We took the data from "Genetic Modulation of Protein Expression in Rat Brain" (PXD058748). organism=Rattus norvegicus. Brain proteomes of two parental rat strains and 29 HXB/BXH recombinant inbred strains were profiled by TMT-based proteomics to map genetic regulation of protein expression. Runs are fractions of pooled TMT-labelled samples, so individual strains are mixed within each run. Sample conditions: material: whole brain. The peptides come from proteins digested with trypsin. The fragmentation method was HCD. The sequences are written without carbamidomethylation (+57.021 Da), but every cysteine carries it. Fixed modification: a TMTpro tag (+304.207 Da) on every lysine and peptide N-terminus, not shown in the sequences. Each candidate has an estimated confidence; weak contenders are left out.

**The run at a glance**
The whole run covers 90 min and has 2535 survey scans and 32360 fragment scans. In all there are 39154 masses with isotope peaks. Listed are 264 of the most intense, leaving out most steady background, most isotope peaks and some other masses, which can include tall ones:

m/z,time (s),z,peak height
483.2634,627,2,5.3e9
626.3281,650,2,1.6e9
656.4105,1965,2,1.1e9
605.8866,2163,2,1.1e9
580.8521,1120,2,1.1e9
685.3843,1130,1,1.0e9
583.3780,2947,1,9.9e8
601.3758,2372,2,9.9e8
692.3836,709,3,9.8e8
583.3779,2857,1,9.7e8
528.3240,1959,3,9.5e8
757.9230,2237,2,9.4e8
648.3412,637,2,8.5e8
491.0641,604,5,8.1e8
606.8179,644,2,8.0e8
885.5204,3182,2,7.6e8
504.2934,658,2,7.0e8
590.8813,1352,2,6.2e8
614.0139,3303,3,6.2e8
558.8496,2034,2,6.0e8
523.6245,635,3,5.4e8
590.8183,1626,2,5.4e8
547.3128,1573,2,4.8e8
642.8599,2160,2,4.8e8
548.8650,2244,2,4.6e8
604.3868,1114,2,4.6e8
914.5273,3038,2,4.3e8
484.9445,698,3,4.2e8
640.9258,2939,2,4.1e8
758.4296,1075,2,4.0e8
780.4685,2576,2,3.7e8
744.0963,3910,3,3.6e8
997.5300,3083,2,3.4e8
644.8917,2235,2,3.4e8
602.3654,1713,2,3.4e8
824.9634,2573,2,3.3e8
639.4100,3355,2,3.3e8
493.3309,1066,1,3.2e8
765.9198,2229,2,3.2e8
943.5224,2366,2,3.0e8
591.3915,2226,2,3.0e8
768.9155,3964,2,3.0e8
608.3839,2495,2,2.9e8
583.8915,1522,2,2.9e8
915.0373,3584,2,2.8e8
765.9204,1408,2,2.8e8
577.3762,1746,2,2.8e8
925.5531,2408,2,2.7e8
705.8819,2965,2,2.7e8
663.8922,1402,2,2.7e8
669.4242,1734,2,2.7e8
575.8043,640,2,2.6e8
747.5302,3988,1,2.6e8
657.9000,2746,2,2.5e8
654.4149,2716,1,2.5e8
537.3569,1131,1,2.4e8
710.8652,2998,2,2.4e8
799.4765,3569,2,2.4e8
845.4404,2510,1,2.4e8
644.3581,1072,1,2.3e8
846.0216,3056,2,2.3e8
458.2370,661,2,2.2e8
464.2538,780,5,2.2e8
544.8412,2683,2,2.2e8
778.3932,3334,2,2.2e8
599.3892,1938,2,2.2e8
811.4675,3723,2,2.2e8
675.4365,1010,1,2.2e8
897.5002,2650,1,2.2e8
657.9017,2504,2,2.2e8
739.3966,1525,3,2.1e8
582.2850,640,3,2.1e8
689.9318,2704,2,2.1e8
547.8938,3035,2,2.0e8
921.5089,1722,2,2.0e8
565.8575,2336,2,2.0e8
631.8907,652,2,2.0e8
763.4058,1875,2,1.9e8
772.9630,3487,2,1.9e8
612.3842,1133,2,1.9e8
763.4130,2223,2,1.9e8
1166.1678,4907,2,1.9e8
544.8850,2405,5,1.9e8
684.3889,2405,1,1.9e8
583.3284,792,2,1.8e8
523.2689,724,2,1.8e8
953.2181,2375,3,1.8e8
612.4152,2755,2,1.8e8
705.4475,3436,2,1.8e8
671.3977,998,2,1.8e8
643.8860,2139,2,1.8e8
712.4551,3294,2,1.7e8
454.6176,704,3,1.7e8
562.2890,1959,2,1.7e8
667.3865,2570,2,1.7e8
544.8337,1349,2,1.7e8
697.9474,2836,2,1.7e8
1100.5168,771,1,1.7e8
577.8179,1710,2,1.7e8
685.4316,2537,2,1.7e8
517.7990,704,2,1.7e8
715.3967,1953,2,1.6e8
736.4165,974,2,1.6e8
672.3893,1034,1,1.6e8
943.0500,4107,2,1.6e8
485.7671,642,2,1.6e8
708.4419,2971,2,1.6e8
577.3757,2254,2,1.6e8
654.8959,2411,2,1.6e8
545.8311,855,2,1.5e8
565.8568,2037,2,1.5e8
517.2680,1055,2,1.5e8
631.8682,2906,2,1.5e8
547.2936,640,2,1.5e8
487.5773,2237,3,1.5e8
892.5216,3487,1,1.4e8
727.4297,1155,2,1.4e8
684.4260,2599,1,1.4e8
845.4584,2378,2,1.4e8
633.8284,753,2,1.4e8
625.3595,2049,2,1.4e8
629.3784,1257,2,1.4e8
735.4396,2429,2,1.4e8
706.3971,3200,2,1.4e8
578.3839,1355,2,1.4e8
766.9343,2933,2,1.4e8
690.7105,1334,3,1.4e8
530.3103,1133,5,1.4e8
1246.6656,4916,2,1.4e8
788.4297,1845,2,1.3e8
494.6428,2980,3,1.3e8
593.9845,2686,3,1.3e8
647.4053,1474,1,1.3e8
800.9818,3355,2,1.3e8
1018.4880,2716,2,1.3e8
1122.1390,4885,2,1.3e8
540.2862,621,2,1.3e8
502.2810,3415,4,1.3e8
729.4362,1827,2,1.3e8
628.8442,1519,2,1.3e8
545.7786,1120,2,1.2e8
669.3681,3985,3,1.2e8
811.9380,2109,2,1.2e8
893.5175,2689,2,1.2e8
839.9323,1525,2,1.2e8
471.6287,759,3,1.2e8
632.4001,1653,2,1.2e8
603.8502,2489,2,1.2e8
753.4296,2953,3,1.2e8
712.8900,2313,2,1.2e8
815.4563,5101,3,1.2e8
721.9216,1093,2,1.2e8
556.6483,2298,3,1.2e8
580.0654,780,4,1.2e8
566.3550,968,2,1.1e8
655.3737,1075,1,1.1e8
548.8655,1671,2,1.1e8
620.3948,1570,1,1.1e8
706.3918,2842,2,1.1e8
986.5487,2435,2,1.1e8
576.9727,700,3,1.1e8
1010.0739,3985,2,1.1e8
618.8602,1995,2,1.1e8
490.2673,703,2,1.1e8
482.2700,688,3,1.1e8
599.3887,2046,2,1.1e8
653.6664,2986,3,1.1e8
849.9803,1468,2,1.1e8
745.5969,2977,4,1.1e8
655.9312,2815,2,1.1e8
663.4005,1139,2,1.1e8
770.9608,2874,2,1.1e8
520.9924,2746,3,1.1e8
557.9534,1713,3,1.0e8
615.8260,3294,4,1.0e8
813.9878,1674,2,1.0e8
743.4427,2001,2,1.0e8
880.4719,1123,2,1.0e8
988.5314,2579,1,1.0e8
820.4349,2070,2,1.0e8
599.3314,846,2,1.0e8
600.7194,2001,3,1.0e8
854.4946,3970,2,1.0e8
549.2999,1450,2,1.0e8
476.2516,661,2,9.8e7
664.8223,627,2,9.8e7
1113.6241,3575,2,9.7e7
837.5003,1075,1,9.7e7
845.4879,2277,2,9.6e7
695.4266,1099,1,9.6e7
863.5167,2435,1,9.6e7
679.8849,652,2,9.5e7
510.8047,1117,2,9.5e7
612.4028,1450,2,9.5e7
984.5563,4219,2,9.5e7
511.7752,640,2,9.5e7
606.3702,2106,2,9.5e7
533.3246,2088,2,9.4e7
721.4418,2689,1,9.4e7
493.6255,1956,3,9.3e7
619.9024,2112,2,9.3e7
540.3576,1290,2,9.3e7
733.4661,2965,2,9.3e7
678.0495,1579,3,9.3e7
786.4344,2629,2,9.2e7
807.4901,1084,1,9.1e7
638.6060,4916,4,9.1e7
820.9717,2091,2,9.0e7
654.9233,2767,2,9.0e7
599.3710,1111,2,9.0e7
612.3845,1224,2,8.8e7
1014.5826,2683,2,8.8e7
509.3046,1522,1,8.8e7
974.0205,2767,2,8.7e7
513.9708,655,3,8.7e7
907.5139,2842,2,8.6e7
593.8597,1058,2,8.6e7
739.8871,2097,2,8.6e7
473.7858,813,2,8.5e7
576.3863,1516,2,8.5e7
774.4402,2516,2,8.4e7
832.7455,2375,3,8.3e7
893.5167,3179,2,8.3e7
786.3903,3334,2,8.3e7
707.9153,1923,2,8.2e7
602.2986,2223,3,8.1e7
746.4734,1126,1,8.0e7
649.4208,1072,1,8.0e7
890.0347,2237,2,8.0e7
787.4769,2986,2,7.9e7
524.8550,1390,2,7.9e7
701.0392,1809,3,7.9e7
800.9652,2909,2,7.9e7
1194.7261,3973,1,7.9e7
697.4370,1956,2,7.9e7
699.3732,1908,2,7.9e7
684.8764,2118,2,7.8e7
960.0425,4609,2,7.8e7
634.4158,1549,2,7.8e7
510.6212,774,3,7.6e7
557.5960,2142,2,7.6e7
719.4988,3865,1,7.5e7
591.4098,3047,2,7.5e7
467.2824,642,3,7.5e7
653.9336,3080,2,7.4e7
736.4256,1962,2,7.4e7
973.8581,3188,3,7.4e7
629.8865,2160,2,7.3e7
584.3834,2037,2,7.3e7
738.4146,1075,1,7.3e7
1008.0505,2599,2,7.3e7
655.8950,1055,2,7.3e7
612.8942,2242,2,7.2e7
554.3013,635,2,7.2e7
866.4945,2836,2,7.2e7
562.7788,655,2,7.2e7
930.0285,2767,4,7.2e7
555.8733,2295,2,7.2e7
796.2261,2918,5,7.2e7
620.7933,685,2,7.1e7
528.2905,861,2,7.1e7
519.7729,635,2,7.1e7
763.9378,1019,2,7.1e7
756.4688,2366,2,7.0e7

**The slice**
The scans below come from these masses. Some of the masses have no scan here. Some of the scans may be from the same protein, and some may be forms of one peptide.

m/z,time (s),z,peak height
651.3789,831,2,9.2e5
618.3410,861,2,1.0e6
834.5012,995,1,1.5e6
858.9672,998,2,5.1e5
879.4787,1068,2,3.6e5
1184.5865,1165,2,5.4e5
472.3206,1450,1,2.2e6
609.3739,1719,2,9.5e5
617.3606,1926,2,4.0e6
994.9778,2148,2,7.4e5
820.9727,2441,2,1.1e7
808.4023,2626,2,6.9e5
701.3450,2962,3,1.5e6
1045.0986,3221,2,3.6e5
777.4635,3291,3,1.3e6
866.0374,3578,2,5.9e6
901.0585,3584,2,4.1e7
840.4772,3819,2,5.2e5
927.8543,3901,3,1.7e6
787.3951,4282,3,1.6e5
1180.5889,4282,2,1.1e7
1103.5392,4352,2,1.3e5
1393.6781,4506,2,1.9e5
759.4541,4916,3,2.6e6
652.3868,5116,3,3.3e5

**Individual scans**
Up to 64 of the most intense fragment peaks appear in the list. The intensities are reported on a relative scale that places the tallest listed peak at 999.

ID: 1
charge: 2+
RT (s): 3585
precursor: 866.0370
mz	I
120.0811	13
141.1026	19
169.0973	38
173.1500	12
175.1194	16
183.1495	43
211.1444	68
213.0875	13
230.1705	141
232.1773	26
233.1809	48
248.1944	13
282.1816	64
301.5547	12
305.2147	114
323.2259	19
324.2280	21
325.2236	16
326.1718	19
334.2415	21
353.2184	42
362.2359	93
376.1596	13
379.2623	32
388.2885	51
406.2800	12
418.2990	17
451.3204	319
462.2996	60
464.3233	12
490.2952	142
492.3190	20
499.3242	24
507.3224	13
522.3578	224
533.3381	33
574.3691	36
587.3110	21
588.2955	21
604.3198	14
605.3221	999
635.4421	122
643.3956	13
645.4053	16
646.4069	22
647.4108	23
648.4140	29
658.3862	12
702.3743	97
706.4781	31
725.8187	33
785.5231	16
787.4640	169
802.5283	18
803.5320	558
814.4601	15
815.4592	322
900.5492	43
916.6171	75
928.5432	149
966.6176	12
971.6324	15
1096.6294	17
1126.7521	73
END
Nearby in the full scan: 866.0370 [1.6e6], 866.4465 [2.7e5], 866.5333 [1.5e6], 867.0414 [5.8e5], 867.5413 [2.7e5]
Interpretation: GQDPIIPALAK (secure)
Peaks accounted for: internal-PA-CO (141.1026) | internal-PA (169.0973) | internal-PI-CO (183.1495) | internal-PI (211.1444) | internal-DP (213.0875) | internal-IPA (282.1816) | intact tag (305.2147) | internal-PII (324.2280) | internal-DPI (326.1718) | a(1) (334.2415) | internal-PALA (353.2184) | b(1) (362.2359) | y(1) (451.3204) | a(2) (462.2996) | b(2) (490.2952) | internal-PIIPA (492.3190) | y(2) (522.3578) | b(3)-H2O (587.3110) | b(3)-NH3 (588.2955) | b(3) (605.3221) | y(3) (635.4421) | b(4) (702.3743) | y(4) (706.4781) | a(5) (787.4640) | y(5) (803.5320) | b(5) (815.4592) | a(6) (900.5492) | y(6) (916.6171) | b(6) (928.5432) | b(8) (1096.6294) | y(8) (1126.7521)

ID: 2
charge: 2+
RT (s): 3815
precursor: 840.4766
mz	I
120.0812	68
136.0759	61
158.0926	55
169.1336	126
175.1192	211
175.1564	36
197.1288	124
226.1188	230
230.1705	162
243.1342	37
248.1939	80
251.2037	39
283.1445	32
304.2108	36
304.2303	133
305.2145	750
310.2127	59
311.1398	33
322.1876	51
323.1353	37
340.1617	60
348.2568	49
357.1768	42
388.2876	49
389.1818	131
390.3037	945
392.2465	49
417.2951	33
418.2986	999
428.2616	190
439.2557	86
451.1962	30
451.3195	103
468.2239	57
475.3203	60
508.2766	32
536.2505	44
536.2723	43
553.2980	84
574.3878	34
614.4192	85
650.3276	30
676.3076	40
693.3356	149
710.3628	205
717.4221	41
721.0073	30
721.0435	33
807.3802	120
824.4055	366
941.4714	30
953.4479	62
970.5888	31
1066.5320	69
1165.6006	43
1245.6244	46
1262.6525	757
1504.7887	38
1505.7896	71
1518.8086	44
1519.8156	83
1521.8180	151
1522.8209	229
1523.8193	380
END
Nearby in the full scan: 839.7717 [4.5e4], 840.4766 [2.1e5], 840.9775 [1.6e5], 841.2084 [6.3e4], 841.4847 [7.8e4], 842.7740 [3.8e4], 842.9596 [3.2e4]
Interpretation: IPVIENPQYFR (secure)
Peaks accounted for: F immonium (120.0812) | Y immonium (136.0759) | y(1)-NH3 (158.0926) | internal-PV-CO (169.1336) | y(1) (175.1192) | internal-PV (197.1288) | internal-PQ (226.1188) | internal-IE (243.1342) | internal-YF-CO (283.1445) | intact tag (305.2145) | internal-PVI (310.2127) | internal-YF (311.1398) | y(2) (322.1876) | internal-NPQ (340.1617) | internal-IEN (357.1768) | internal-PQY (389.1818) | a(1) (390.3037) | b(1) (418.2986) | internal-PVIE (439.2557) | y(3)-NH3 (468.2239) | internal-PQYF (536.2505) | internal-PVIEN (553.2980) | b(3) (614.4192) | y(5)-NH3 (693.3356) | y(5) (710.3628) | y(6)-NH3 (807.3802) | y(6) (824.4055) | y(7) (953.4479) | b(6) (970.5888) | y(8) (1066.5320) | y(9) (1165.6006) | y(10)-NH3 (1245.6244) | y(10) (1262.6525)

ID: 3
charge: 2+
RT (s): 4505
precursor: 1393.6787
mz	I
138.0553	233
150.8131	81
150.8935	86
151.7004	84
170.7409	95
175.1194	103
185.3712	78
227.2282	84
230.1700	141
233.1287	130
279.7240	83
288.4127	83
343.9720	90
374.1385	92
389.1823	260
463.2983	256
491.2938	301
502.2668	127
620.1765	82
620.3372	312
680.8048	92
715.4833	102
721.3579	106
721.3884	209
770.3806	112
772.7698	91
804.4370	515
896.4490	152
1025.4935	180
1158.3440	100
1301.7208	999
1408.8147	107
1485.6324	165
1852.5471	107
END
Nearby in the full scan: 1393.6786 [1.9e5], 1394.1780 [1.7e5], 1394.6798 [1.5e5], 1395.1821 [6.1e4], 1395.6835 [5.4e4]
Interpretation: WEFEESEEDPVTSIPYQLQR (probable)
Peaks accounted for: y(1) (175.1194) | internal-PYQ (389.1823) | a(1) (463.2983) | b(1) (491.2938) | internal-IPYQ (502.2668) | b(2) (620.3372) | y(6) (804.4370) | b(4) (896.4490) | b(5) (1025.4935) | y(11) (1301.7208) | b(9) (1485.6324)

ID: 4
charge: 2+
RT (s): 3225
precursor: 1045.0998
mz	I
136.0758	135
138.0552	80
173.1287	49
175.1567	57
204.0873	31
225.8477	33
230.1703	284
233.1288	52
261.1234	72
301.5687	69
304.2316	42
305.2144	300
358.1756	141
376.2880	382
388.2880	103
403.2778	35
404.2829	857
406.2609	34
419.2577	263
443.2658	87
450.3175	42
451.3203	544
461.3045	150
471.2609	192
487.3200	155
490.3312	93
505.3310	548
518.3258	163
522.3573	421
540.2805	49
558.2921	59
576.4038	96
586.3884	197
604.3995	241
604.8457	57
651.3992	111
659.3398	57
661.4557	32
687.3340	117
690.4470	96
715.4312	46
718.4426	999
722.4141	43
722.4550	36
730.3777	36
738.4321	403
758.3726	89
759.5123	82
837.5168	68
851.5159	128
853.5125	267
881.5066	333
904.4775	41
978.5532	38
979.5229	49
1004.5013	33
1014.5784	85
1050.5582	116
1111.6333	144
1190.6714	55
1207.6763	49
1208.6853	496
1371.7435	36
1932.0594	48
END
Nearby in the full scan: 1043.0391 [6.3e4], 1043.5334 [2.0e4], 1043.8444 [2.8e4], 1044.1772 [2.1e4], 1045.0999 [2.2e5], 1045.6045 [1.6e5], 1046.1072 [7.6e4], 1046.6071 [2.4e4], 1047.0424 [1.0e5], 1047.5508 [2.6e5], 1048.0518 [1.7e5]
Interpretation: VTVNYPPYISEAK (secure)
Peaks accounted for: Y immonium (136.0758) | internal-YP-CO (233.1288) | internal-YP (261.1234) | intact tag (305.2144) | internal-YPP (358.1756) | a(1) (376.2880) | b(1) (404.2829) | y(1) (451.3203) | internal-PPYI (471.2609) | b(2)-H2O (487.3200) | b(2) (505.3310) | y(2) (522.3573) | internal-PPYIS (558.2921) | a(3) (576.4038) | b(3)-H2O (586.3884) | b(3) (604.3995) | y(8)²⁺ (604.8457) | y(3) (651.3992) | internal-PPYISE (687.3340) | a(4) (690.4470) | b(4) (718.4426) | y(4) (738.4321) | y(5) (851.5159) | a(5) (853.5125) | b(5) (881.5066) | b(6) (978.5532) | y(6) (1014.5784) | y(7) (1111.6333) | y(8)-H2O (1190.6714) | y(8) (1208.6853) | y(9) (1371.7435)

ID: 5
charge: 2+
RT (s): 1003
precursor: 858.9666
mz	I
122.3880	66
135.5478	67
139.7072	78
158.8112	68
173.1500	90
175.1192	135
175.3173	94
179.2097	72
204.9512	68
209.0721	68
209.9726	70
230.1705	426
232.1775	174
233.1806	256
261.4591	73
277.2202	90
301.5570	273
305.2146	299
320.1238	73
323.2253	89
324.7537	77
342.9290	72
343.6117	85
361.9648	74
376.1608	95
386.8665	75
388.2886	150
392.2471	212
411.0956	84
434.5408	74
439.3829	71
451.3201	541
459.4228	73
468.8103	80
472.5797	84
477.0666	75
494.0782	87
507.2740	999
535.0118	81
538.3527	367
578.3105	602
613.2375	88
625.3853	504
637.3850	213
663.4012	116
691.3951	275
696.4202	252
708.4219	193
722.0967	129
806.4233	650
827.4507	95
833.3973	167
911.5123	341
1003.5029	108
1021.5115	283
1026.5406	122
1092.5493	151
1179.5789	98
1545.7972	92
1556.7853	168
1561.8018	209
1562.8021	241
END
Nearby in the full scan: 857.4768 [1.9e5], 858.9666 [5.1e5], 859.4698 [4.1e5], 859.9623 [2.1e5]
Interpretation: SDAIDSQASSK (secure)
Peaks accounted for: intact tag (305.2146) | b(1) (392.2471) | y(1) (451.3201) | b(2) (507.2740) | y(2) (538.3527) | b(3) (578.3105) | y(3) (625.3853) | a(4) (663.4012) | b(4) (691.3951) | y(4) (696.4202) | b(5) (806.4233) | y(6) (911.5123) | b(7)-H2O (1003.5029) | b(7) (1021.5115) | y(7) (1026.5406) | b(8) (1092.5493) | b(9) (1179.5789)

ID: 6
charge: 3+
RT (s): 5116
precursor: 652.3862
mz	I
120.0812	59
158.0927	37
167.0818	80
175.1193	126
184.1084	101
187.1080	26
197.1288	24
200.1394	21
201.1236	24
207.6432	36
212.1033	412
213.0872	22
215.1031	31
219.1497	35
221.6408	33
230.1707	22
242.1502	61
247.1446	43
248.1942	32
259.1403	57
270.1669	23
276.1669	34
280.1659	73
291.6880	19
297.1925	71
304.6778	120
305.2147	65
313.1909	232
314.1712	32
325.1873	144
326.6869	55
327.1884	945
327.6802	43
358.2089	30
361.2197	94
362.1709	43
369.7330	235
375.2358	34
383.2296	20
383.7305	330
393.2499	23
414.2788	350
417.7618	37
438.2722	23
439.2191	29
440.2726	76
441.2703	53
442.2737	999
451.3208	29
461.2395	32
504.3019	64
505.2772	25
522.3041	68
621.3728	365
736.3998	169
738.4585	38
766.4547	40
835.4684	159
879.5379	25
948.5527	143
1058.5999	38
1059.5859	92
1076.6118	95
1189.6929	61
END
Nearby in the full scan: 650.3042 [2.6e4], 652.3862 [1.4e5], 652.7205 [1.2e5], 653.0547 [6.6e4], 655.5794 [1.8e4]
Interpretation: HPNILQLVDVFVTR (secure)
Peaks accounted for: F immonium (120.0812) | y(1)-NH3 (158.0927) | y(1) (175.1193) | internal-PN-CO (184.1084) | internal-VD-CO (187.1080) | internal-VT (201.1236) | internal-PN (212.1033) | internal-VD (215.1031) | internal-VF-CO (219.1497) | b(1)²⁺ (221.6408) | internal-LQ (242.1502) | internal-VF (247.1446) | y(2)-NH3 (259.1403) | b(2)²⁺ (270.1669) | y(2) (276.1669) | intact tag (305.2147) | internal-VDV (314.1712) | internal-PNI (325.1873) | b(3)²⁺ (327.1884) | y(3)-NH3 (358.2089) | internal-DVF (362.1709) | y(3) (375.2358) | b(4)²⁺ (383.7305) | a(1) (414.2788) | internal-PNIL (438.2722) | b(5)²⁺ (440.2726) | b(1) (442.2737) | internal-VDVF (461.2395) | b(6)²⁺ (504.3019) | y(4)-NH3 (505.2772) | y(4) (522.3041) | y(5) (621.3728) | y(6) (736.3998) | a(4) (738.4585) | b(4) (766.4547) | y(7) (835.4684) | b(5) (879.5379) | y(8) (948.5527) | y(9)-H2O (1058.5999) | y(9)-NH3 (1059.5859) | y(9) (1076.6118) | y(10) (1189.6929)

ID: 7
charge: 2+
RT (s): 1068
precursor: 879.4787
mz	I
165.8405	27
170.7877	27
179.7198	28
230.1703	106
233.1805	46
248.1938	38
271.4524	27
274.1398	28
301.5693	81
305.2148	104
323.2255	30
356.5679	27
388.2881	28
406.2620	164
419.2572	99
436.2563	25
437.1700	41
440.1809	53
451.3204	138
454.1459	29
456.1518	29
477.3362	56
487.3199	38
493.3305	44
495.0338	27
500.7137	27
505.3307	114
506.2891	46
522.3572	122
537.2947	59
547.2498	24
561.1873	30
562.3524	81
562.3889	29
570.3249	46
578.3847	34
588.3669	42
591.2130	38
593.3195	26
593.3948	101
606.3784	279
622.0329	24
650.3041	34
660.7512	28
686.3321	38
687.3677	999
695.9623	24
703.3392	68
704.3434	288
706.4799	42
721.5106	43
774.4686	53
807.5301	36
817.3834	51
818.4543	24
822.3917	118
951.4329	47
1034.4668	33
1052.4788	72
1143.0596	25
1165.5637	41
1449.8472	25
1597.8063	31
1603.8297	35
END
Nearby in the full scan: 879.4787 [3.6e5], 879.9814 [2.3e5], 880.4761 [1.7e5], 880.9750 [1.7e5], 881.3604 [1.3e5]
Interpretation: NSSNDETIAAK (secure)
Peaks accounted for: intact tag (305.2148) | b(1) (419.2572) | y(1) (451.3204) | y(2)-NH3 (505.3307) | b(2) (506.2891) | y(2) (522.3572) | b(3) (593.3195) | y(3) (593.3948) | y(4) (706.4799) | y(5) (807.5301) | b(5) (822.3917) | b(6) (951.4329) | b(7)-H2O (1034.4668) | b(7) (1052.4788) | b(8) (1165.5637)

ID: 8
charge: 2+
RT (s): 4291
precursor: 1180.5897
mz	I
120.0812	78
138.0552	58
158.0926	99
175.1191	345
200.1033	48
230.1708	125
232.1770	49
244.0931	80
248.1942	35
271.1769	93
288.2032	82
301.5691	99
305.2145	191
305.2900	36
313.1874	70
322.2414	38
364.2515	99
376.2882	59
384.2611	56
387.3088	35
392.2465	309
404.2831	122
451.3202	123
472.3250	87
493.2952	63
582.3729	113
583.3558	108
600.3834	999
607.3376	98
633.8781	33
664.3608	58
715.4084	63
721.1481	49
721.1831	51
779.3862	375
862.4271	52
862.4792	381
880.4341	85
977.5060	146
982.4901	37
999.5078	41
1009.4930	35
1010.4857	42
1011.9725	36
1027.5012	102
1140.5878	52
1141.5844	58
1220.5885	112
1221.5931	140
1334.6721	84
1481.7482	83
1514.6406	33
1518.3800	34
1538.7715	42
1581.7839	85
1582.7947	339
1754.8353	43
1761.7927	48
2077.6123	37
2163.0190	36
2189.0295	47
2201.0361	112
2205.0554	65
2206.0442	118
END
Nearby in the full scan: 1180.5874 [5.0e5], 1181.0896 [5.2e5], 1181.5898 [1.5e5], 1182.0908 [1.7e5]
Interpretation: STNGDTFLGGEDFDQALLR (secure)
Peaks accounted for: F immonium (120.0812) | y(1)-NH3 (158.0926) | y(1) (175.1191) | internal-QA (200.1033) | internal-DQ (244.0931) | y(2)-NH3 (271.1769) | y(2) (288.2032) | intact tag (305.2145) | internal-QAL (313.1874) | a(1) (364.2515) | y(3)-NH3 (384.2611) | b(1) (392.2465) | y(4) (472.3250) | b(2) (493.2952) | y(5)-NH3 (583.3558) | y(5) (600.3834) | b(3) (607.3376) | b(4) (664.3608) | y(6) (715.4084) | b(5) (779.3862) | b(6)-H2O (862.4271) | y(7) (862.4792) | b(6) (880.4341) | y(8) (977.5060) | a(7) (999.5078) | b(7)-H2O (1009.4930) | b(7) (1027.5012) | b(8) (1140.5878) | b(8) M+1 (1141.5844) | y(11) (1220.5885) | y(11) M+1 (1221.5931) | y(14) (1581.7839)

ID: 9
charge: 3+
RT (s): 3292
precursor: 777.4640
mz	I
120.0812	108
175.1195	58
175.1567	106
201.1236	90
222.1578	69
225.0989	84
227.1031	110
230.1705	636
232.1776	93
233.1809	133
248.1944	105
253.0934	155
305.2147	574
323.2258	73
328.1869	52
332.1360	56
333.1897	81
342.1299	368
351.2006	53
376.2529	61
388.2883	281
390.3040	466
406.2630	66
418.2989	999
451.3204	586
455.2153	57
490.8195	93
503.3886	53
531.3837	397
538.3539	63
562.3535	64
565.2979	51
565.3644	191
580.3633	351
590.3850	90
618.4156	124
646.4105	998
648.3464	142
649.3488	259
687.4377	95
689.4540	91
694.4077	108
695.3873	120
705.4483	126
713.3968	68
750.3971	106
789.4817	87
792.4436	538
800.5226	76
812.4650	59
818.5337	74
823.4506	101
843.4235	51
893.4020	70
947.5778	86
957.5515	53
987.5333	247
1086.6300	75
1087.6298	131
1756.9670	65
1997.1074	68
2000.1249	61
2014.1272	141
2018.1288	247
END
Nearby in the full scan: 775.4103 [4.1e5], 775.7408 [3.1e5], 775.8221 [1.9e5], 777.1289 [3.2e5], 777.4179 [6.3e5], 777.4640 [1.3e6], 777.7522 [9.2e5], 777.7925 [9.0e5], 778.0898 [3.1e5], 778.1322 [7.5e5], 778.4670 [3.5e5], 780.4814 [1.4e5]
Interpretation: IISSIEQKEENK (secure)
Peaks accounted for: intact tag (305.2147) | a(1) (390.3040) | b(1) (418.2989) | y(1) (451.3204) | a(2) (503.3886) | b(2) (531.3837) | y(2) (565.3644) | b(3) (618.4156) | b(4)-H2O (687.4377) | y(3) (694.4077) | b(4) (705.4483) | b(5)-H2O (800.5226) | b(5) (818.5337) | y(4) (823.4506) | b(6) (947.5778)
Looks chimeric with: LLDPEDISVDHPDEK [z=3] - y(2) (580.3633) | b(3) (646.4105) | y(3) (695.3873) | y(4) (792.4436) | b(6) (987.5333)

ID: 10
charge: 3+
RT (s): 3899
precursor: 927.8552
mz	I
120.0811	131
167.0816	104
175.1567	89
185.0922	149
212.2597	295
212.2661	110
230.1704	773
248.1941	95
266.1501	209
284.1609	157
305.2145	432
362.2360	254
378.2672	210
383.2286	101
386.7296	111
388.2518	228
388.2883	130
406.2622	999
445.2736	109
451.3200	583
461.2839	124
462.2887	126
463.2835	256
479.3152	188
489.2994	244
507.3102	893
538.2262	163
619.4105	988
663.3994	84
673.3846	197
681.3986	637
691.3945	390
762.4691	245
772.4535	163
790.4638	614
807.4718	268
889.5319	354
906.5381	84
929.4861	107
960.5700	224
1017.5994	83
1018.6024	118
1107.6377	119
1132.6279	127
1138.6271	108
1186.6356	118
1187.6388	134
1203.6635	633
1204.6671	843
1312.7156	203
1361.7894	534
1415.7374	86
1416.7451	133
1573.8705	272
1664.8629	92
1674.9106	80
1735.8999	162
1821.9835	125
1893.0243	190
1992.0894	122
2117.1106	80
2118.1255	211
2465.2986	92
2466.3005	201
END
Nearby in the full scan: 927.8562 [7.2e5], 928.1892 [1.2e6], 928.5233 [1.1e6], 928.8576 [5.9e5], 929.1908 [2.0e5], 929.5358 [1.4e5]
Interpretation: TTPSVVAFTPDGERLVGMPAK (secure)
Peaks accounted for: F immonium (120.0811) | internal-PS-H2O (167.0816) | internal-PS (185.0922) | internal-PSV-H2O (266.1501) | internal-PSV (284.1609) | intact tag (305.2145) | a(1) (378.2672) | internal-PSVV (383.2286) | b(1) (406.2622) | y(1) (451.3200) | a(2) (479.3152) | b(2)-H2O (489.2994) | b(2) (507.3102) | y(3) (619.4105) | a(4) (663.3994) | b(4)-H2O (673.3846) | y(10)²⁺ (681.3986) | b(4) (691.3945) | a(5) (762.4691) | b(5)-H2O (772.4535) | b(5) (790.4638) | y(5) (807.4718) | b(6) (889.5319) | y(6) (906.5381) | b(7) (960.5700) | b(8) (1107.6377) | y(10) (1361.7894) | y(12) (1573.8705) | y(13) (1674.9106) | y(14) (1821.9835) | y(15) (1893.0243) | y(16) (1992.0894)

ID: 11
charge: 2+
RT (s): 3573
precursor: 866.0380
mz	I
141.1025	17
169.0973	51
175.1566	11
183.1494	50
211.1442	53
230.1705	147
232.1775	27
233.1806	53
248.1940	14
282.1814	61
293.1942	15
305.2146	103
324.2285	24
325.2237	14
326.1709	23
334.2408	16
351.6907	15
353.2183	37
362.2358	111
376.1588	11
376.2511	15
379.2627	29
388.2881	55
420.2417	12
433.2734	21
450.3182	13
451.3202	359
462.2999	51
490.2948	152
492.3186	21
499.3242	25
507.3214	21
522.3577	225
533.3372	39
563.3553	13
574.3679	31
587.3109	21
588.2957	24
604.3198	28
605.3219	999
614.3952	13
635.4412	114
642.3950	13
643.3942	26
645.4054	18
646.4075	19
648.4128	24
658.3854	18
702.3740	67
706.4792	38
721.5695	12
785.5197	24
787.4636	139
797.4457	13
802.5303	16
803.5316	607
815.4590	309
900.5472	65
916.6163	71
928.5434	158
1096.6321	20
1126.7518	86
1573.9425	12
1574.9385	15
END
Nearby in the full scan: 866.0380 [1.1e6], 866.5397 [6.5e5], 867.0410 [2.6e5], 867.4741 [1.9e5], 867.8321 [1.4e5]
Same precursor as scan 1 and at about the same time. Shared peaks include that scan's b(8), y(1), y(2), y(3), y(4), y(5), y(6) and y(8).
Interpretation: GQDPIIPALAK (secure)
Peaks accounted for: internal-PA-CO (141.1025) | internal-PA (169.0973) | internal-PI-CO (183.1494) | internal-PI (211.1442) | internal-IPA (282.1814) | intact tag (305.2146) | internal-PII (324.2285) | internal-DPI (326.1709) | a(1) (334.2408) | internal-PALA (353.2183) | b(1) (362.2358) | y(1) (451.3202) | a(2) (462.2999) | b(2) (490.2948) | internal-PIIPA (492.3186) | y(2) (522.3577) | b(3)-H2O (587.3109) | b(3)-NH3 (588.2957) | b(3) (605.3219) | y(3) (635.4412) | b(4) (702.3740) | y(4) (706.4792) | a(5) (787.4636) | b(5)-H2O (797.4457) | y(5) (803.5316) | b(5) (815.4590) | a(6) (900.5472) | y(6) (916.6163) | b(6) (928.5434) | b(8) (1096.6321) | y(8) (1126.7518)

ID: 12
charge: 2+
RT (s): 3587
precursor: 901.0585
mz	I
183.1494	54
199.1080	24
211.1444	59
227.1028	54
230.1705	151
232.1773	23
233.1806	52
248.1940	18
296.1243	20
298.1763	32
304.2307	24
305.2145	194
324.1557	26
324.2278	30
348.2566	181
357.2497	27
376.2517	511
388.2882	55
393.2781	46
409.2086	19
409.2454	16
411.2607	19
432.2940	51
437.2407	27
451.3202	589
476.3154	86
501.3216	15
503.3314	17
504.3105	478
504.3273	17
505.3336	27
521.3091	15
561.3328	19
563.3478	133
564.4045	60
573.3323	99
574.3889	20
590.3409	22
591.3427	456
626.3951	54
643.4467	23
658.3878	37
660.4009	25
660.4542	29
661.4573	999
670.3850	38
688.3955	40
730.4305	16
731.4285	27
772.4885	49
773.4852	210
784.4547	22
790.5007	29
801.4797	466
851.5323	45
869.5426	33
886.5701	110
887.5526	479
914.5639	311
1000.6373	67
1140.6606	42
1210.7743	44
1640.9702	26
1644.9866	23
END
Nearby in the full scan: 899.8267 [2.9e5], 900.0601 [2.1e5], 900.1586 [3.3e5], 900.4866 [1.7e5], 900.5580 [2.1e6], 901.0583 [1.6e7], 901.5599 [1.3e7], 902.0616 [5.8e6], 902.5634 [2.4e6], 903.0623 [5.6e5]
Interpretation: AQSPLLPEPLK (secure)
Peaks accounted for: internal-PL-CO (183.1494) | internal-PE-CO (199.1080) | internal-PL (211.1444) | internal-PE (227.1028) | internal-SPL (298.1763) | intact tag (305.2145) | internal-PEP (324.1557) | internal-PLL (324.2278) | a(1) (348.2566) | b(1) (376.2517) | internal-SPLL (411.2607) | internal-LPEP (437.2407) | y(1) (451.3202) | a(2) (476.3154) | b(2) (504.3105) | a(3) (563.3478) | y(2) (564.4045) | b(3)-H2O (573.3323) | b(3) (591.3427) | y(3)-H2O (643.4467) | a(4) (660.4009) | y(3) (661.4573) | b(4)-H2O (670.3850) | b(4) (688.3955) | y(4)-H2O (772.4885) | a(5) (773.4852) | b(5)-NH3 (784.4547) | y(4) (790.5007) | b(5) (801.4797) | y(5)-H2O (869.5426) | a(6) (886.5701) | y(5) (887.5526) | b(6) (914.5639) | y(6) (1000.6373) | b(8) (1140.6606) | y(8) (1210.7743)

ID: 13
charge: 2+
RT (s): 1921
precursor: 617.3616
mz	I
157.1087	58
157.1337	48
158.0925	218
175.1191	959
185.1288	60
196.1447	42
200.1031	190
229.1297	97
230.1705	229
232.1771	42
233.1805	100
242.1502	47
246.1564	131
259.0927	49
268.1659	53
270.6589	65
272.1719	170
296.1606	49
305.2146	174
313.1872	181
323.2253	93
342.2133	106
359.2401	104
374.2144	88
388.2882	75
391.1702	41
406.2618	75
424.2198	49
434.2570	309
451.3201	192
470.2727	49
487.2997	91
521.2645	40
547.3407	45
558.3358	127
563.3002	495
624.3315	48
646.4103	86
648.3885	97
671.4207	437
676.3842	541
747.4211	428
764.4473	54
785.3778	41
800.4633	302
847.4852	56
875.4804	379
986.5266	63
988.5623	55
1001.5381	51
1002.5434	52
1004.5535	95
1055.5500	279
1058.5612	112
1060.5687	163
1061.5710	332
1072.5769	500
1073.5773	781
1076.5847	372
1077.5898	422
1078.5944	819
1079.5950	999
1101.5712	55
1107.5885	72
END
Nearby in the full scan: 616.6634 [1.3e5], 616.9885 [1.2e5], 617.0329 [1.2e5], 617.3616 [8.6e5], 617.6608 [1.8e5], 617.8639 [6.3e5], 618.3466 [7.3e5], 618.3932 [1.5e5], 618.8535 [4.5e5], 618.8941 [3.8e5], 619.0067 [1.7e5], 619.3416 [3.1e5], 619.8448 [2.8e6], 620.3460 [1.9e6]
Interpretation: EEIAQLAR (secure)
Peaks accounted for: y(1)-H2O (157.1087) | y(1)-NH3 (158.0925) | y(1) (175.1191) | y(2)-NH3 (229.1297) | y(2) (246.1564) | intact tag (305.2146) | internal-IAQ (313.1872) | y(3)-NH3 (342.2133) | y(3) (359.2401) | a(1) (406.2618) | b(1) (434.2570) | y(4)-NH3 (470.2727) | y(4) (487.2997) | y(5) (558.3358) | b(2) (563.3002) | a(3) (648.3885) | y(6) (671.4207) | b(3) (676.3842) | b(4) (747.4211) | y(7) (800.4633) | a(5) (847.4852) | b(5) (875.4804) | b(6) (988.5623)

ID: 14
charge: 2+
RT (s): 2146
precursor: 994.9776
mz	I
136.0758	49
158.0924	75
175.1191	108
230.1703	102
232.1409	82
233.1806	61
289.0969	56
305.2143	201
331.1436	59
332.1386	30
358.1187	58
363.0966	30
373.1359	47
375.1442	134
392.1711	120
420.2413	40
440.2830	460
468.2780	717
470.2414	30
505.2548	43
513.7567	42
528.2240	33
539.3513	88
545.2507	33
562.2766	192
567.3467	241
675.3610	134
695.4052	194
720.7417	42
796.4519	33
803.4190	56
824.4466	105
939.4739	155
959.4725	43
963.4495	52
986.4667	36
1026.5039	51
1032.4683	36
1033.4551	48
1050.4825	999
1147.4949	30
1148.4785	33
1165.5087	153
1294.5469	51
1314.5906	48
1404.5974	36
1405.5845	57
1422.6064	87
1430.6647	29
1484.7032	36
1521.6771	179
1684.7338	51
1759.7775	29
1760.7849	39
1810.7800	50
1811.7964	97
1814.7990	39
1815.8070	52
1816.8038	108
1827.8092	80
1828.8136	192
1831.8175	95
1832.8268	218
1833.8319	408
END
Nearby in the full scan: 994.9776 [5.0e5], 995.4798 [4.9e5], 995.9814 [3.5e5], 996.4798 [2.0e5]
Interpretation: YVQEDSCQLGICGR (secure)
Peaks accounted for: Y immonium (136.0758) | y(1)-NH3 (158.0924) | y(1) (175.1191) | y(2) (232.1409) | internal-CQ (289.0969) | intact tag (305.2143) | internal-GIC (331.1436) | internal-DSC (363.0966) | internal-QED (373.1359) | y(3)-NH3 (375.1442) | y(3) (392.1711) | a(1) (440.2830) | b(1) (468.2780) | y(4) (505.2548) | a(2) (539.3513) | y(5)-NH3 (545.2507) | y(5) (562.2766) | b(2) (567.3467) | y(6) (675.3610) | b(3) (695.4052) | a(4) (796.4519) | y(7) (803.4190) | b(4) (824.4466) | b(5) (939.4739) | y(8) (963.4495) | precursor-NH3²⁺ (986.4667) | b(6) (1026.5039) | y(9)-H2O (1032.4683) | y(9)-NH3 (1033.4551) | y(9) (1050.4825) | y(10)-H2O (1147.4949) | y(10)-NH3 (1148.4785) | y(10) (1165.5087) | y(11) (1294.5469) | b(8) (1314.5906) | y(12)-H2O (1404.5974) | y(12)-NH3 (1405.5845) | y(12) (1422.6064) | b(10) (1484.7032) | y(13) (1521.6771)

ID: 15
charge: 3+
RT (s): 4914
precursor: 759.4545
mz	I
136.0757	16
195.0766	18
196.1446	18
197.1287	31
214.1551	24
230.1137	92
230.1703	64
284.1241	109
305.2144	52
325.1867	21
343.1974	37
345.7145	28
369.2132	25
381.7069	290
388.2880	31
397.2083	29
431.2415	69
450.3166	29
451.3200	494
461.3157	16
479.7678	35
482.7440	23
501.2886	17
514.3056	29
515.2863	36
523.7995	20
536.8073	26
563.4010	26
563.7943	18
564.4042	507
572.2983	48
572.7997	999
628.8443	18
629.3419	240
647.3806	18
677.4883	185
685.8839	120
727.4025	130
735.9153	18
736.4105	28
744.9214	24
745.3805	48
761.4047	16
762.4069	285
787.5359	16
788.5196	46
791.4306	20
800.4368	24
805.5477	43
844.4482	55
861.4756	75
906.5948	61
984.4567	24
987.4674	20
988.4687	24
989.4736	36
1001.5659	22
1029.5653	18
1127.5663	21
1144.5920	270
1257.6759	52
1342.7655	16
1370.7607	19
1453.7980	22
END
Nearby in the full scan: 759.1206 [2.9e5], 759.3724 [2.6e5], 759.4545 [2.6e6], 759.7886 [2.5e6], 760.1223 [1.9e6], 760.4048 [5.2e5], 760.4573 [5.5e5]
Interpretation: RGEDVPADILTQILK (secure)
Peaks accounted for: internal-VP (197.1287) | internal-TQ (230.1137) | internal-PAD (284.1241) | intact tag (305.2144) | internal-LTQ-H2O (325.1867) | internal-LTQ (343.1974) | b(4)²⁺ (381.7069) | internal-PADI (397.2083) | b(5)²⁺ (431.2415) | y(1) (451.3200) | b(1) (461.3157) | b(6)²⁺ (479.7678) | b(7)²⁺ (515.2863) | b(8)-H2O²⁺ (563.7943) | y(2) (564.4042) | b(8)²⁺ (572.7997) | b(9)²⁺ (629.3419) | b(3) (647.3806) | y(3) (677.4883) | b(10)²⁺ (685.8839) | b(11)-H2O²⁺ (727.4025) | b(11)²⁺ (736.4105) | b(4)-NH3 (745.3805) | b(4) (762.4069) | y(4)-H2O (787.5359) | y(4)-NH3 (788.5196) | b(12)-H2O²⁺ (791.4306) | b(12)²⁺ (800.4368) | y(4) (805.5477) | b(5)-NH3 (844.4482) | b(5) (861.4756) | y(5) (906.5948) | a(7) (1001.5659) | b(7) (1029.5653) | b(8)-NH3 (1127.5663) | b(8) (1144.5920) | b(9) (1257.6759) | a(10) (1342.7655) | b(10) (1370.7607) | b(11)-H2O (1453.7980)

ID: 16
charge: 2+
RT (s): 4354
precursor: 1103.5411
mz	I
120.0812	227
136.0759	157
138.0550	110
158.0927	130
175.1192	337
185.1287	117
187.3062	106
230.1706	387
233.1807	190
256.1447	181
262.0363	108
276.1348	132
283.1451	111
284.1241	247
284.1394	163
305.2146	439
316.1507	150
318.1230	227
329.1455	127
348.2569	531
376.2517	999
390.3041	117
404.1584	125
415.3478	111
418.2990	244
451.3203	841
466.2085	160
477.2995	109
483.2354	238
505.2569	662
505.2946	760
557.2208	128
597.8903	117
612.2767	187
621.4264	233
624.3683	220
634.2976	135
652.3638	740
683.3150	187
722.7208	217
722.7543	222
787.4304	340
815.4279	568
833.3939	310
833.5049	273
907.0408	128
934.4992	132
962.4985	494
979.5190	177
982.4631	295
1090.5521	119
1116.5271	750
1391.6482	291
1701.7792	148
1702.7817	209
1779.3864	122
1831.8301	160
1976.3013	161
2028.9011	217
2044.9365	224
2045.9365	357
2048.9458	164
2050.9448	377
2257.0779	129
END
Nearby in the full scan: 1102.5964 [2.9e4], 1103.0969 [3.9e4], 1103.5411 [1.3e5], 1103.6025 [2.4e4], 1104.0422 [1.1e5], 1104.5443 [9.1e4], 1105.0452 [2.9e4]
Interpretation: AEFYFQPWAQEAVCR (secure)
Peaks accounted for: F immonium (120.0812) | Y immonium (136.0759) | y(1)-NH3 (158.0927) | y(1) (175.1192) | internal-PW-CO (256.1447) | internal-FQ (276.1348) | internal-PW (284.1394) | intact tag (305.2146) | y(2)-NH3 (318.1230) | internal-AQE (329.1455) | a(1) (348.2569) | b(1) (376.2517) | a(2) (477.2995) | internal-QPWA (483.2354) | y(4) (505.2569) | b(2) (505.2946) | internal-PWAQE (612.2767) | a(3) (624.3683) | y(5) (634.2976) | b(3) (652.3638) | internal-PWAQEA (683.3150) | a(4) (787.4304) | b(4) (815.4279) | y(7) (833.3939) | a(5) (934.4992) | b(5) (962.4985) | b(6) (1090.5521) | y(9) (1116.5271) | y(11) (1391.6482) | y(13) (1701.7792) | y(13) M+1 (1702.7817)

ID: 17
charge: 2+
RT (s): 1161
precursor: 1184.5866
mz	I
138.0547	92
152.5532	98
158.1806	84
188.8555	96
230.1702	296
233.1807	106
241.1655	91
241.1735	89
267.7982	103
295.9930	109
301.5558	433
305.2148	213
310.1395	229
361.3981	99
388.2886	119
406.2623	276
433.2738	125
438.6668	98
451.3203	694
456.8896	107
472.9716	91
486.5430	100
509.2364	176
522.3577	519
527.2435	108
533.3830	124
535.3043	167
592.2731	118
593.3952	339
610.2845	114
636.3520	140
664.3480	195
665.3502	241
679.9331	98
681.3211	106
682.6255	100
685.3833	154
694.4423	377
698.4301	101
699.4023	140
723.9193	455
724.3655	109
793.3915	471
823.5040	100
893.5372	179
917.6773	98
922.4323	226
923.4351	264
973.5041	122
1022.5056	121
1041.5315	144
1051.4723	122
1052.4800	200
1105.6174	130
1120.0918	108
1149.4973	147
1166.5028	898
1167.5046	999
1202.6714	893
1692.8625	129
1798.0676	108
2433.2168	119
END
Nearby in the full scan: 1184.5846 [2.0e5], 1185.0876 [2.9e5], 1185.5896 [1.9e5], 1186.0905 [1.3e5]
Interpretation: TEEEEEDPPDAQTAAK (secure)
Peaks accounted for: intact tag (305.2148) | internal-DPP (310.1395) | b(1) (406.2623) | y(1) (451.3203) | internal-PPDAQ (509.2364) | y(2) (522.3577) | b(2) (535.3043) | y(3) (593.3952) | internal-PPDAQT (610.2845) | a(3) (636.3520) | b(3) (664.3480) | y(4) (694.4423) | b(4) (793.3915) | y(6) (893.5372) | b(5) (922.4323) | b(5) M+1 (923.4351) | b(6) (1051.4723) | y(8) (1105.6174) | b(7) (1166.5028) | b(7) M+1 (1167.5046) | y(9) (1202.6714)

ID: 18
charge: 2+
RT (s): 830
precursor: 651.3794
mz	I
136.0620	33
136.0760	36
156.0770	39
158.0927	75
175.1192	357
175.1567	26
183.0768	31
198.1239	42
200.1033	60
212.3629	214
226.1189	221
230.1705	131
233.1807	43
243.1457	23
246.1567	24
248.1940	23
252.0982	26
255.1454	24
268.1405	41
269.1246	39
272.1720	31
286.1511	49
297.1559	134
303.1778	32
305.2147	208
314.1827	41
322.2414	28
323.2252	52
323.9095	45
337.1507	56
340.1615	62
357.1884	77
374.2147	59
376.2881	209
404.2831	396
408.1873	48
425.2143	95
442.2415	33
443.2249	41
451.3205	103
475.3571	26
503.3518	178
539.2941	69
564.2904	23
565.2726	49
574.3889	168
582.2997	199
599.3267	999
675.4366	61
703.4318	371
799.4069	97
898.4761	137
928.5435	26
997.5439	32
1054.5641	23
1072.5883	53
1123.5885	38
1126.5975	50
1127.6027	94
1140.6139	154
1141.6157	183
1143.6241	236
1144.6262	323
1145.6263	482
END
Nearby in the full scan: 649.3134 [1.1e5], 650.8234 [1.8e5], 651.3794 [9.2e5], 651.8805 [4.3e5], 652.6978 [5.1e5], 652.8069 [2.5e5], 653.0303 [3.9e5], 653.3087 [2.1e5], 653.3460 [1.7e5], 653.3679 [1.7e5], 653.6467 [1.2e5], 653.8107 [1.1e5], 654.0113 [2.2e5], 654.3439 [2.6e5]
Interpretation: VVAEPQAQR (secure)
Peaks accounted for: y(1)-NH3 (158.0927) | y(1) (175.1192) | internal-PQ-CO (198.1239) | internal-QA (200.1033) | internal-PQ (226.1189) | y(2)-NH3 (286.1511) | internal-PQA (297.1559) | y(2) (303.1778) | intact tag (305.2147) | y(3)-NH3 (357.1884) | y(3) (374.2147) | a(1) (376.2881) | b(1) (404.2831) | internal-PQAQ (425.2143) | a(2) (475.3571) | b(2) (503.3518) | b(3) (574.3889) | y(5)-NH3 (582.2997) | y(5) (599.3267) | a(4) (675.4366) | b(4) (703.4318) | y(7) (799.4069) | y(8) (898.4761) | b(6) (928.5435)

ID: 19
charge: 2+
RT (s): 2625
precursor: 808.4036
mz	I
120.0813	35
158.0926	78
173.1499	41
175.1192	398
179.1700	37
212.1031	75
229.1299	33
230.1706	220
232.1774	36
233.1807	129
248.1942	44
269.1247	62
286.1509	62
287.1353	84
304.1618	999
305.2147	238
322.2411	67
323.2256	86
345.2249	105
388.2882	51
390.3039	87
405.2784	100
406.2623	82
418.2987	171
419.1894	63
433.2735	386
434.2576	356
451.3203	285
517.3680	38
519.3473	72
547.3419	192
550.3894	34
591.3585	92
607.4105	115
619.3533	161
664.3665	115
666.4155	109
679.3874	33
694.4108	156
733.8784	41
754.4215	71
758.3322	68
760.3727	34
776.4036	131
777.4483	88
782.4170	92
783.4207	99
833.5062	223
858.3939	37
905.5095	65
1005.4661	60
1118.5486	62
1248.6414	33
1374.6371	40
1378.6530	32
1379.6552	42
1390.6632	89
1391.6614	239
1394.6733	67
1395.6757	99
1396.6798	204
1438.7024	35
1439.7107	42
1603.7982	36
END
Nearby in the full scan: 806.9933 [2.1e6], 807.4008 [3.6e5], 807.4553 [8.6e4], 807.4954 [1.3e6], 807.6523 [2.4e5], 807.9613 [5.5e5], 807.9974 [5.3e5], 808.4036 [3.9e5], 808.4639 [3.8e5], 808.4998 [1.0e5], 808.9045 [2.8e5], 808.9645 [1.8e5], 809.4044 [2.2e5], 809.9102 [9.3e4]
Interpretation: EIFM(ox)QVEDER (secure)
Peaks accounted for: F immonium (120.0813) | y(1)-NH3 (158.0926) | y(1) (175.1192) | y(2)-H2O (286.1509) | y(2)-NH3 (287.1353) | y(2) (304.1618) | intact tag (305.2147) | a(1) (406.2623) | y(3) (419.1894) | b(1) (434.2576) | a(2) (519.3473) | b(2) (547.3419) | a(3) (666.4155) | b(3) (694.4108) | y(6)-NH3 (758.3322) | precursor-CH4SO²⁺ (776.4036) | b(4)-CH4SO (777.4483) | y(7)-CH4SO (858.3939) | b(5)-CH4SO (905.5095) | y(8)-CH4SO (1005.4661) | y(9)-CH4SO (1118.5486) | b(8)-CH4SO (1248.6414)

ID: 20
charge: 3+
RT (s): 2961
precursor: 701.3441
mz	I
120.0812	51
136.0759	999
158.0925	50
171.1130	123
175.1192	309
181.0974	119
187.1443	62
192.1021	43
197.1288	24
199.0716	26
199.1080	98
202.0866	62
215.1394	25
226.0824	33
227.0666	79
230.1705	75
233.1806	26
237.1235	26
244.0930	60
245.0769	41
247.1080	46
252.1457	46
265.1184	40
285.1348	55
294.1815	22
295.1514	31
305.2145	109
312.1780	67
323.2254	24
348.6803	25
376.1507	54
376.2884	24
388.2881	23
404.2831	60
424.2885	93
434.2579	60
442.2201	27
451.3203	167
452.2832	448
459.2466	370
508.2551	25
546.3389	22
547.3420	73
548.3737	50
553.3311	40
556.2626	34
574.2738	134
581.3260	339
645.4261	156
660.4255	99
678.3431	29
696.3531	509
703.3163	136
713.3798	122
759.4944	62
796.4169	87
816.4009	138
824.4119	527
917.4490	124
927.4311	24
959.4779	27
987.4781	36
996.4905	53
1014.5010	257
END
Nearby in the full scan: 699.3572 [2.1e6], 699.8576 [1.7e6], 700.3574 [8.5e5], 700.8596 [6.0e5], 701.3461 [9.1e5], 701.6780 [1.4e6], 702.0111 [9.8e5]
Interpretation: FEDQYTPTIEDFHR (secure)
Peaks accounted for: F immonium (120.0812) | Y immonium (136.0759) | y(1)-NH3 (158.0925) | internal-TP-CO (171.1130) | y(1) (175.1192) | internal-TP-H2O (181.0974) | internal-TI-CO (187.1443) | internal-TI-H2O (197.1288) | internal-TP (199.1080) | internal-TI (215.1394) | internal-ED-H2O (227.0666) | internal-YT-CO (237.1235) | internal-DQ (244.0930) | internal-ED (245.0769) | internal-YT-H2O (247.1080) | internal-YT (265.1184) | internal-FH (285.1348) | y(2)-NH3 (295.1514) | intact tag (305.2145) | y(2) (312.1780) | a(1) (424.2885) | y(3)-NH3 (442.2201) | b(1) (452.2832) | y(3) (459.2466) | a(2) (553.3311) | y(4)-H2O (556.2626) | y(4) (574.2738) | b(2) (581.3260) | b(3)-H2O (678.3431) | b(3) (696.3531) | y(5) (703.3163) | a(4) (796.4169) | y(6) (816.4009) | b(4) (824.4119) | y(7) (917.4490) | a(5) (959.4779) | b(5) (987.4781) | y(8)-H2O (996.4905) | y(8) (1014.5010)

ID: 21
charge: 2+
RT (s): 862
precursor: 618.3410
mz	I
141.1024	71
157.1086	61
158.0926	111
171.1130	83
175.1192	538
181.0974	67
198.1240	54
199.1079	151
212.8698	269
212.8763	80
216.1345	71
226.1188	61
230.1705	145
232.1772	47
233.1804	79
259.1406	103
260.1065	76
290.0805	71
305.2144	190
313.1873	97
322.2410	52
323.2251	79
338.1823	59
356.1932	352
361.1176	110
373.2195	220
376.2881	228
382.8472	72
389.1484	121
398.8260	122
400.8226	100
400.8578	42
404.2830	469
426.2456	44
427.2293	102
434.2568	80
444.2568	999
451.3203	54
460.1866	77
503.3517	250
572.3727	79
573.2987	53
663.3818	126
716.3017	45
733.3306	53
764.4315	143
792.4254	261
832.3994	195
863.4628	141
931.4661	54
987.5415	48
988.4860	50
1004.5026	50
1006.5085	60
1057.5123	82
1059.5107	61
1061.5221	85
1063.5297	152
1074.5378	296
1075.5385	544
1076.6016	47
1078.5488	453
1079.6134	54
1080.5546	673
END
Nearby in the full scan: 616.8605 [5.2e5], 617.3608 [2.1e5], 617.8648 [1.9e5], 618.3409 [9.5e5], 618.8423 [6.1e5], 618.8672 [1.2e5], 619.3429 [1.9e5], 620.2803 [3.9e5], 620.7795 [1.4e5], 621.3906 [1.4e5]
Interpretation: VVCEAPTR (secure)
Peaks accounted for: y(1)-H2O (157.1086) | y(1)-NH3 (158.0926) | internal-PT-CO (171.1130) | y(1) (175.1192) | internal-PT-H2O (181.0974) | internal-PT (199.1079) | y(2)-NH3 (259.1406) | internal-VC (260.1065) | internal-CE (290.0805) | intact tag (305.2144) | y(3)-NH3 (356.1932) | internal-CEA (361.1176) | y(3) (373.2195) | a(1) (376.2881) | internal-VCE (389.1484) | b(1) (404.2830) | y(4)-H2O (426.2456) | y(4)-NH3 (427.2293) | y(4) (444.2568) | internal-VCEA (460.1866) | b(2) (503.3517) | y(5) (573.2987) | b(3) (663.3818) | y(6)-NH3 (716.3017) | y(6) (733.3306) | a(4) (764.4315) | b(4) (792.4254) | y(7) (832.3994) | b(5) (863.4628)

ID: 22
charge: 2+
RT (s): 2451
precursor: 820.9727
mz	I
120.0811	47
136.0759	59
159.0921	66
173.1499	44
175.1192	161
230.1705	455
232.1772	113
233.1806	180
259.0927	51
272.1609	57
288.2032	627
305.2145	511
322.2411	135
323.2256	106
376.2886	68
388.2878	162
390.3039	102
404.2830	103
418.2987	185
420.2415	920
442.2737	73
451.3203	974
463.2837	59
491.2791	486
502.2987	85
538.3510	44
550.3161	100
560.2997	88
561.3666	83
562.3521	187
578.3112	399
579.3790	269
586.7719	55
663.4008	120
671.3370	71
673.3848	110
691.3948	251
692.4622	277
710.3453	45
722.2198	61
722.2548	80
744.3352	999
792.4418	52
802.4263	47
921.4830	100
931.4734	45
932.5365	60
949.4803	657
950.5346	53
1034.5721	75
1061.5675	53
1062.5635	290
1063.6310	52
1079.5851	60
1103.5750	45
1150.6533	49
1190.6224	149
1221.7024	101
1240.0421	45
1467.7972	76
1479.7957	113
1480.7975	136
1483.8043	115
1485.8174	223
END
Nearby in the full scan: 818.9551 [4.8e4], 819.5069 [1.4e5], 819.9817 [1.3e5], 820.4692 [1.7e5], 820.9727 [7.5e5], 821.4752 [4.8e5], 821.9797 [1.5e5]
Interpretation: DASLEELQK (secure)
Peaks accounted for: internal-EE (259.0927) | internal-ASL (272.1609) | intact tag (305.2145) | b(1) (420.2415) | y(1) (451.3203) | a(2) (463.2837) | b(2) (491.2791) | a(3) (550.3161) | b(3)-H2O (560.2997) | y(2)-H2O (561.3666) | y(2)-NH3 (562.3521) | b(3) (578.3112) | y(2) (579.3790) | a(4) (663.4008) | b(4)-H2O (673.3848) | b(4) (691.3948) | y(3) (692.4622) | b(5)-H2O (802.4263) | a(6) (921.4830) | b(6)-H2O (931.4734) | y(5)-H2O (932.5365) | b(6) (949.4803) | a(7) (1034.5721) | b(7) (1062.5635) | y(6) (1063.6310) | b(8) (1190.6224) | y(8) (1221.7024)

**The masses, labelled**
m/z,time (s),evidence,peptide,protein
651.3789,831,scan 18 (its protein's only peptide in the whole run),VVAEPQAQR,Larp4b (rests on one peptide)
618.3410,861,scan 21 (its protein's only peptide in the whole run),VVCEAPTR,Slitrk1 (rests on one peptide)
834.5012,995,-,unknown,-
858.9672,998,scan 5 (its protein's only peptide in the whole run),SDAIDSQASSK,Spp1 (rests on one peptide)
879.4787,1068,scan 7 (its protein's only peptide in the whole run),NSSNDETIAAK,Sgsm3 (rests on one peptide)
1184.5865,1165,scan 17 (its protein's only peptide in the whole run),TEEEEEDPPDAQTAAK,Rgs10 (rests on one peptide)
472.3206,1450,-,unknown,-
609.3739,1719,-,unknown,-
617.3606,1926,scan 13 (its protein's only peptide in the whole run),EEIAQLAR,Sigmar1 (rests on one peptide)
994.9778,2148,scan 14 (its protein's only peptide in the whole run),YVQEDSCQLGICGR,Mtmr12 (rests on one peptide)
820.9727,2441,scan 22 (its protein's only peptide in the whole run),DASLEELQK,Stmn3 (rests on one peptide)
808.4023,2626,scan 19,EIFM(ox)QVEDER,Myh10
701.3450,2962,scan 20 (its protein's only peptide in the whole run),FEDQYTPTIEDFHR,Rasd2 (rests on one peptide)
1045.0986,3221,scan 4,VTVNYPPYISEAK,Ntm
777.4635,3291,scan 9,IISSIEQKEENK,Ywhae
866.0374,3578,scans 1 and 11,GQDPIIPALAK,Map6
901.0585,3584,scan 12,AQSPLLPEPLK,Map6
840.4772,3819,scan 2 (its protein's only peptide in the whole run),IPVIENPQYFR,Ntrk3 (rests on one peptide)
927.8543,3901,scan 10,TTPSVVAFTPDGERLVGMPAK,Hspa9
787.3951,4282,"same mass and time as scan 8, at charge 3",STNGDTFLGGEDFDQALLR,Hspa9
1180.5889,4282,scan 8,STNGDTFLGGEDFDQALLR,Hspa9
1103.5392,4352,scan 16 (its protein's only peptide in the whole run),AEFYFQPWAQEAVCR,Smarcd1 (rests on one peptide)
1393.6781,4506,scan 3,WEFEESEEDPVTSIPYQLQR,Usp47
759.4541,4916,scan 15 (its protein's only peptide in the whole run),RGEDVPADILTQILK,Cyp46a1 (rests on one peptide)
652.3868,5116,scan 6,HPNILQLVDVFVTR,Camkv

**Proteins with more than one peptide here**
- Scans 1, 11 and 12: 2 peptides of Microtubule-associated protein 6 (Map6, Q63560). These scans cover residues 734-744 and 853-863 of its 952 residues.
- Scans 8 and 10: 2 peptides of Stress-70 protein, mitochondrial (Hspa9, P48721). These scans cover residues 86-106 and 266-284 of its 679 residues.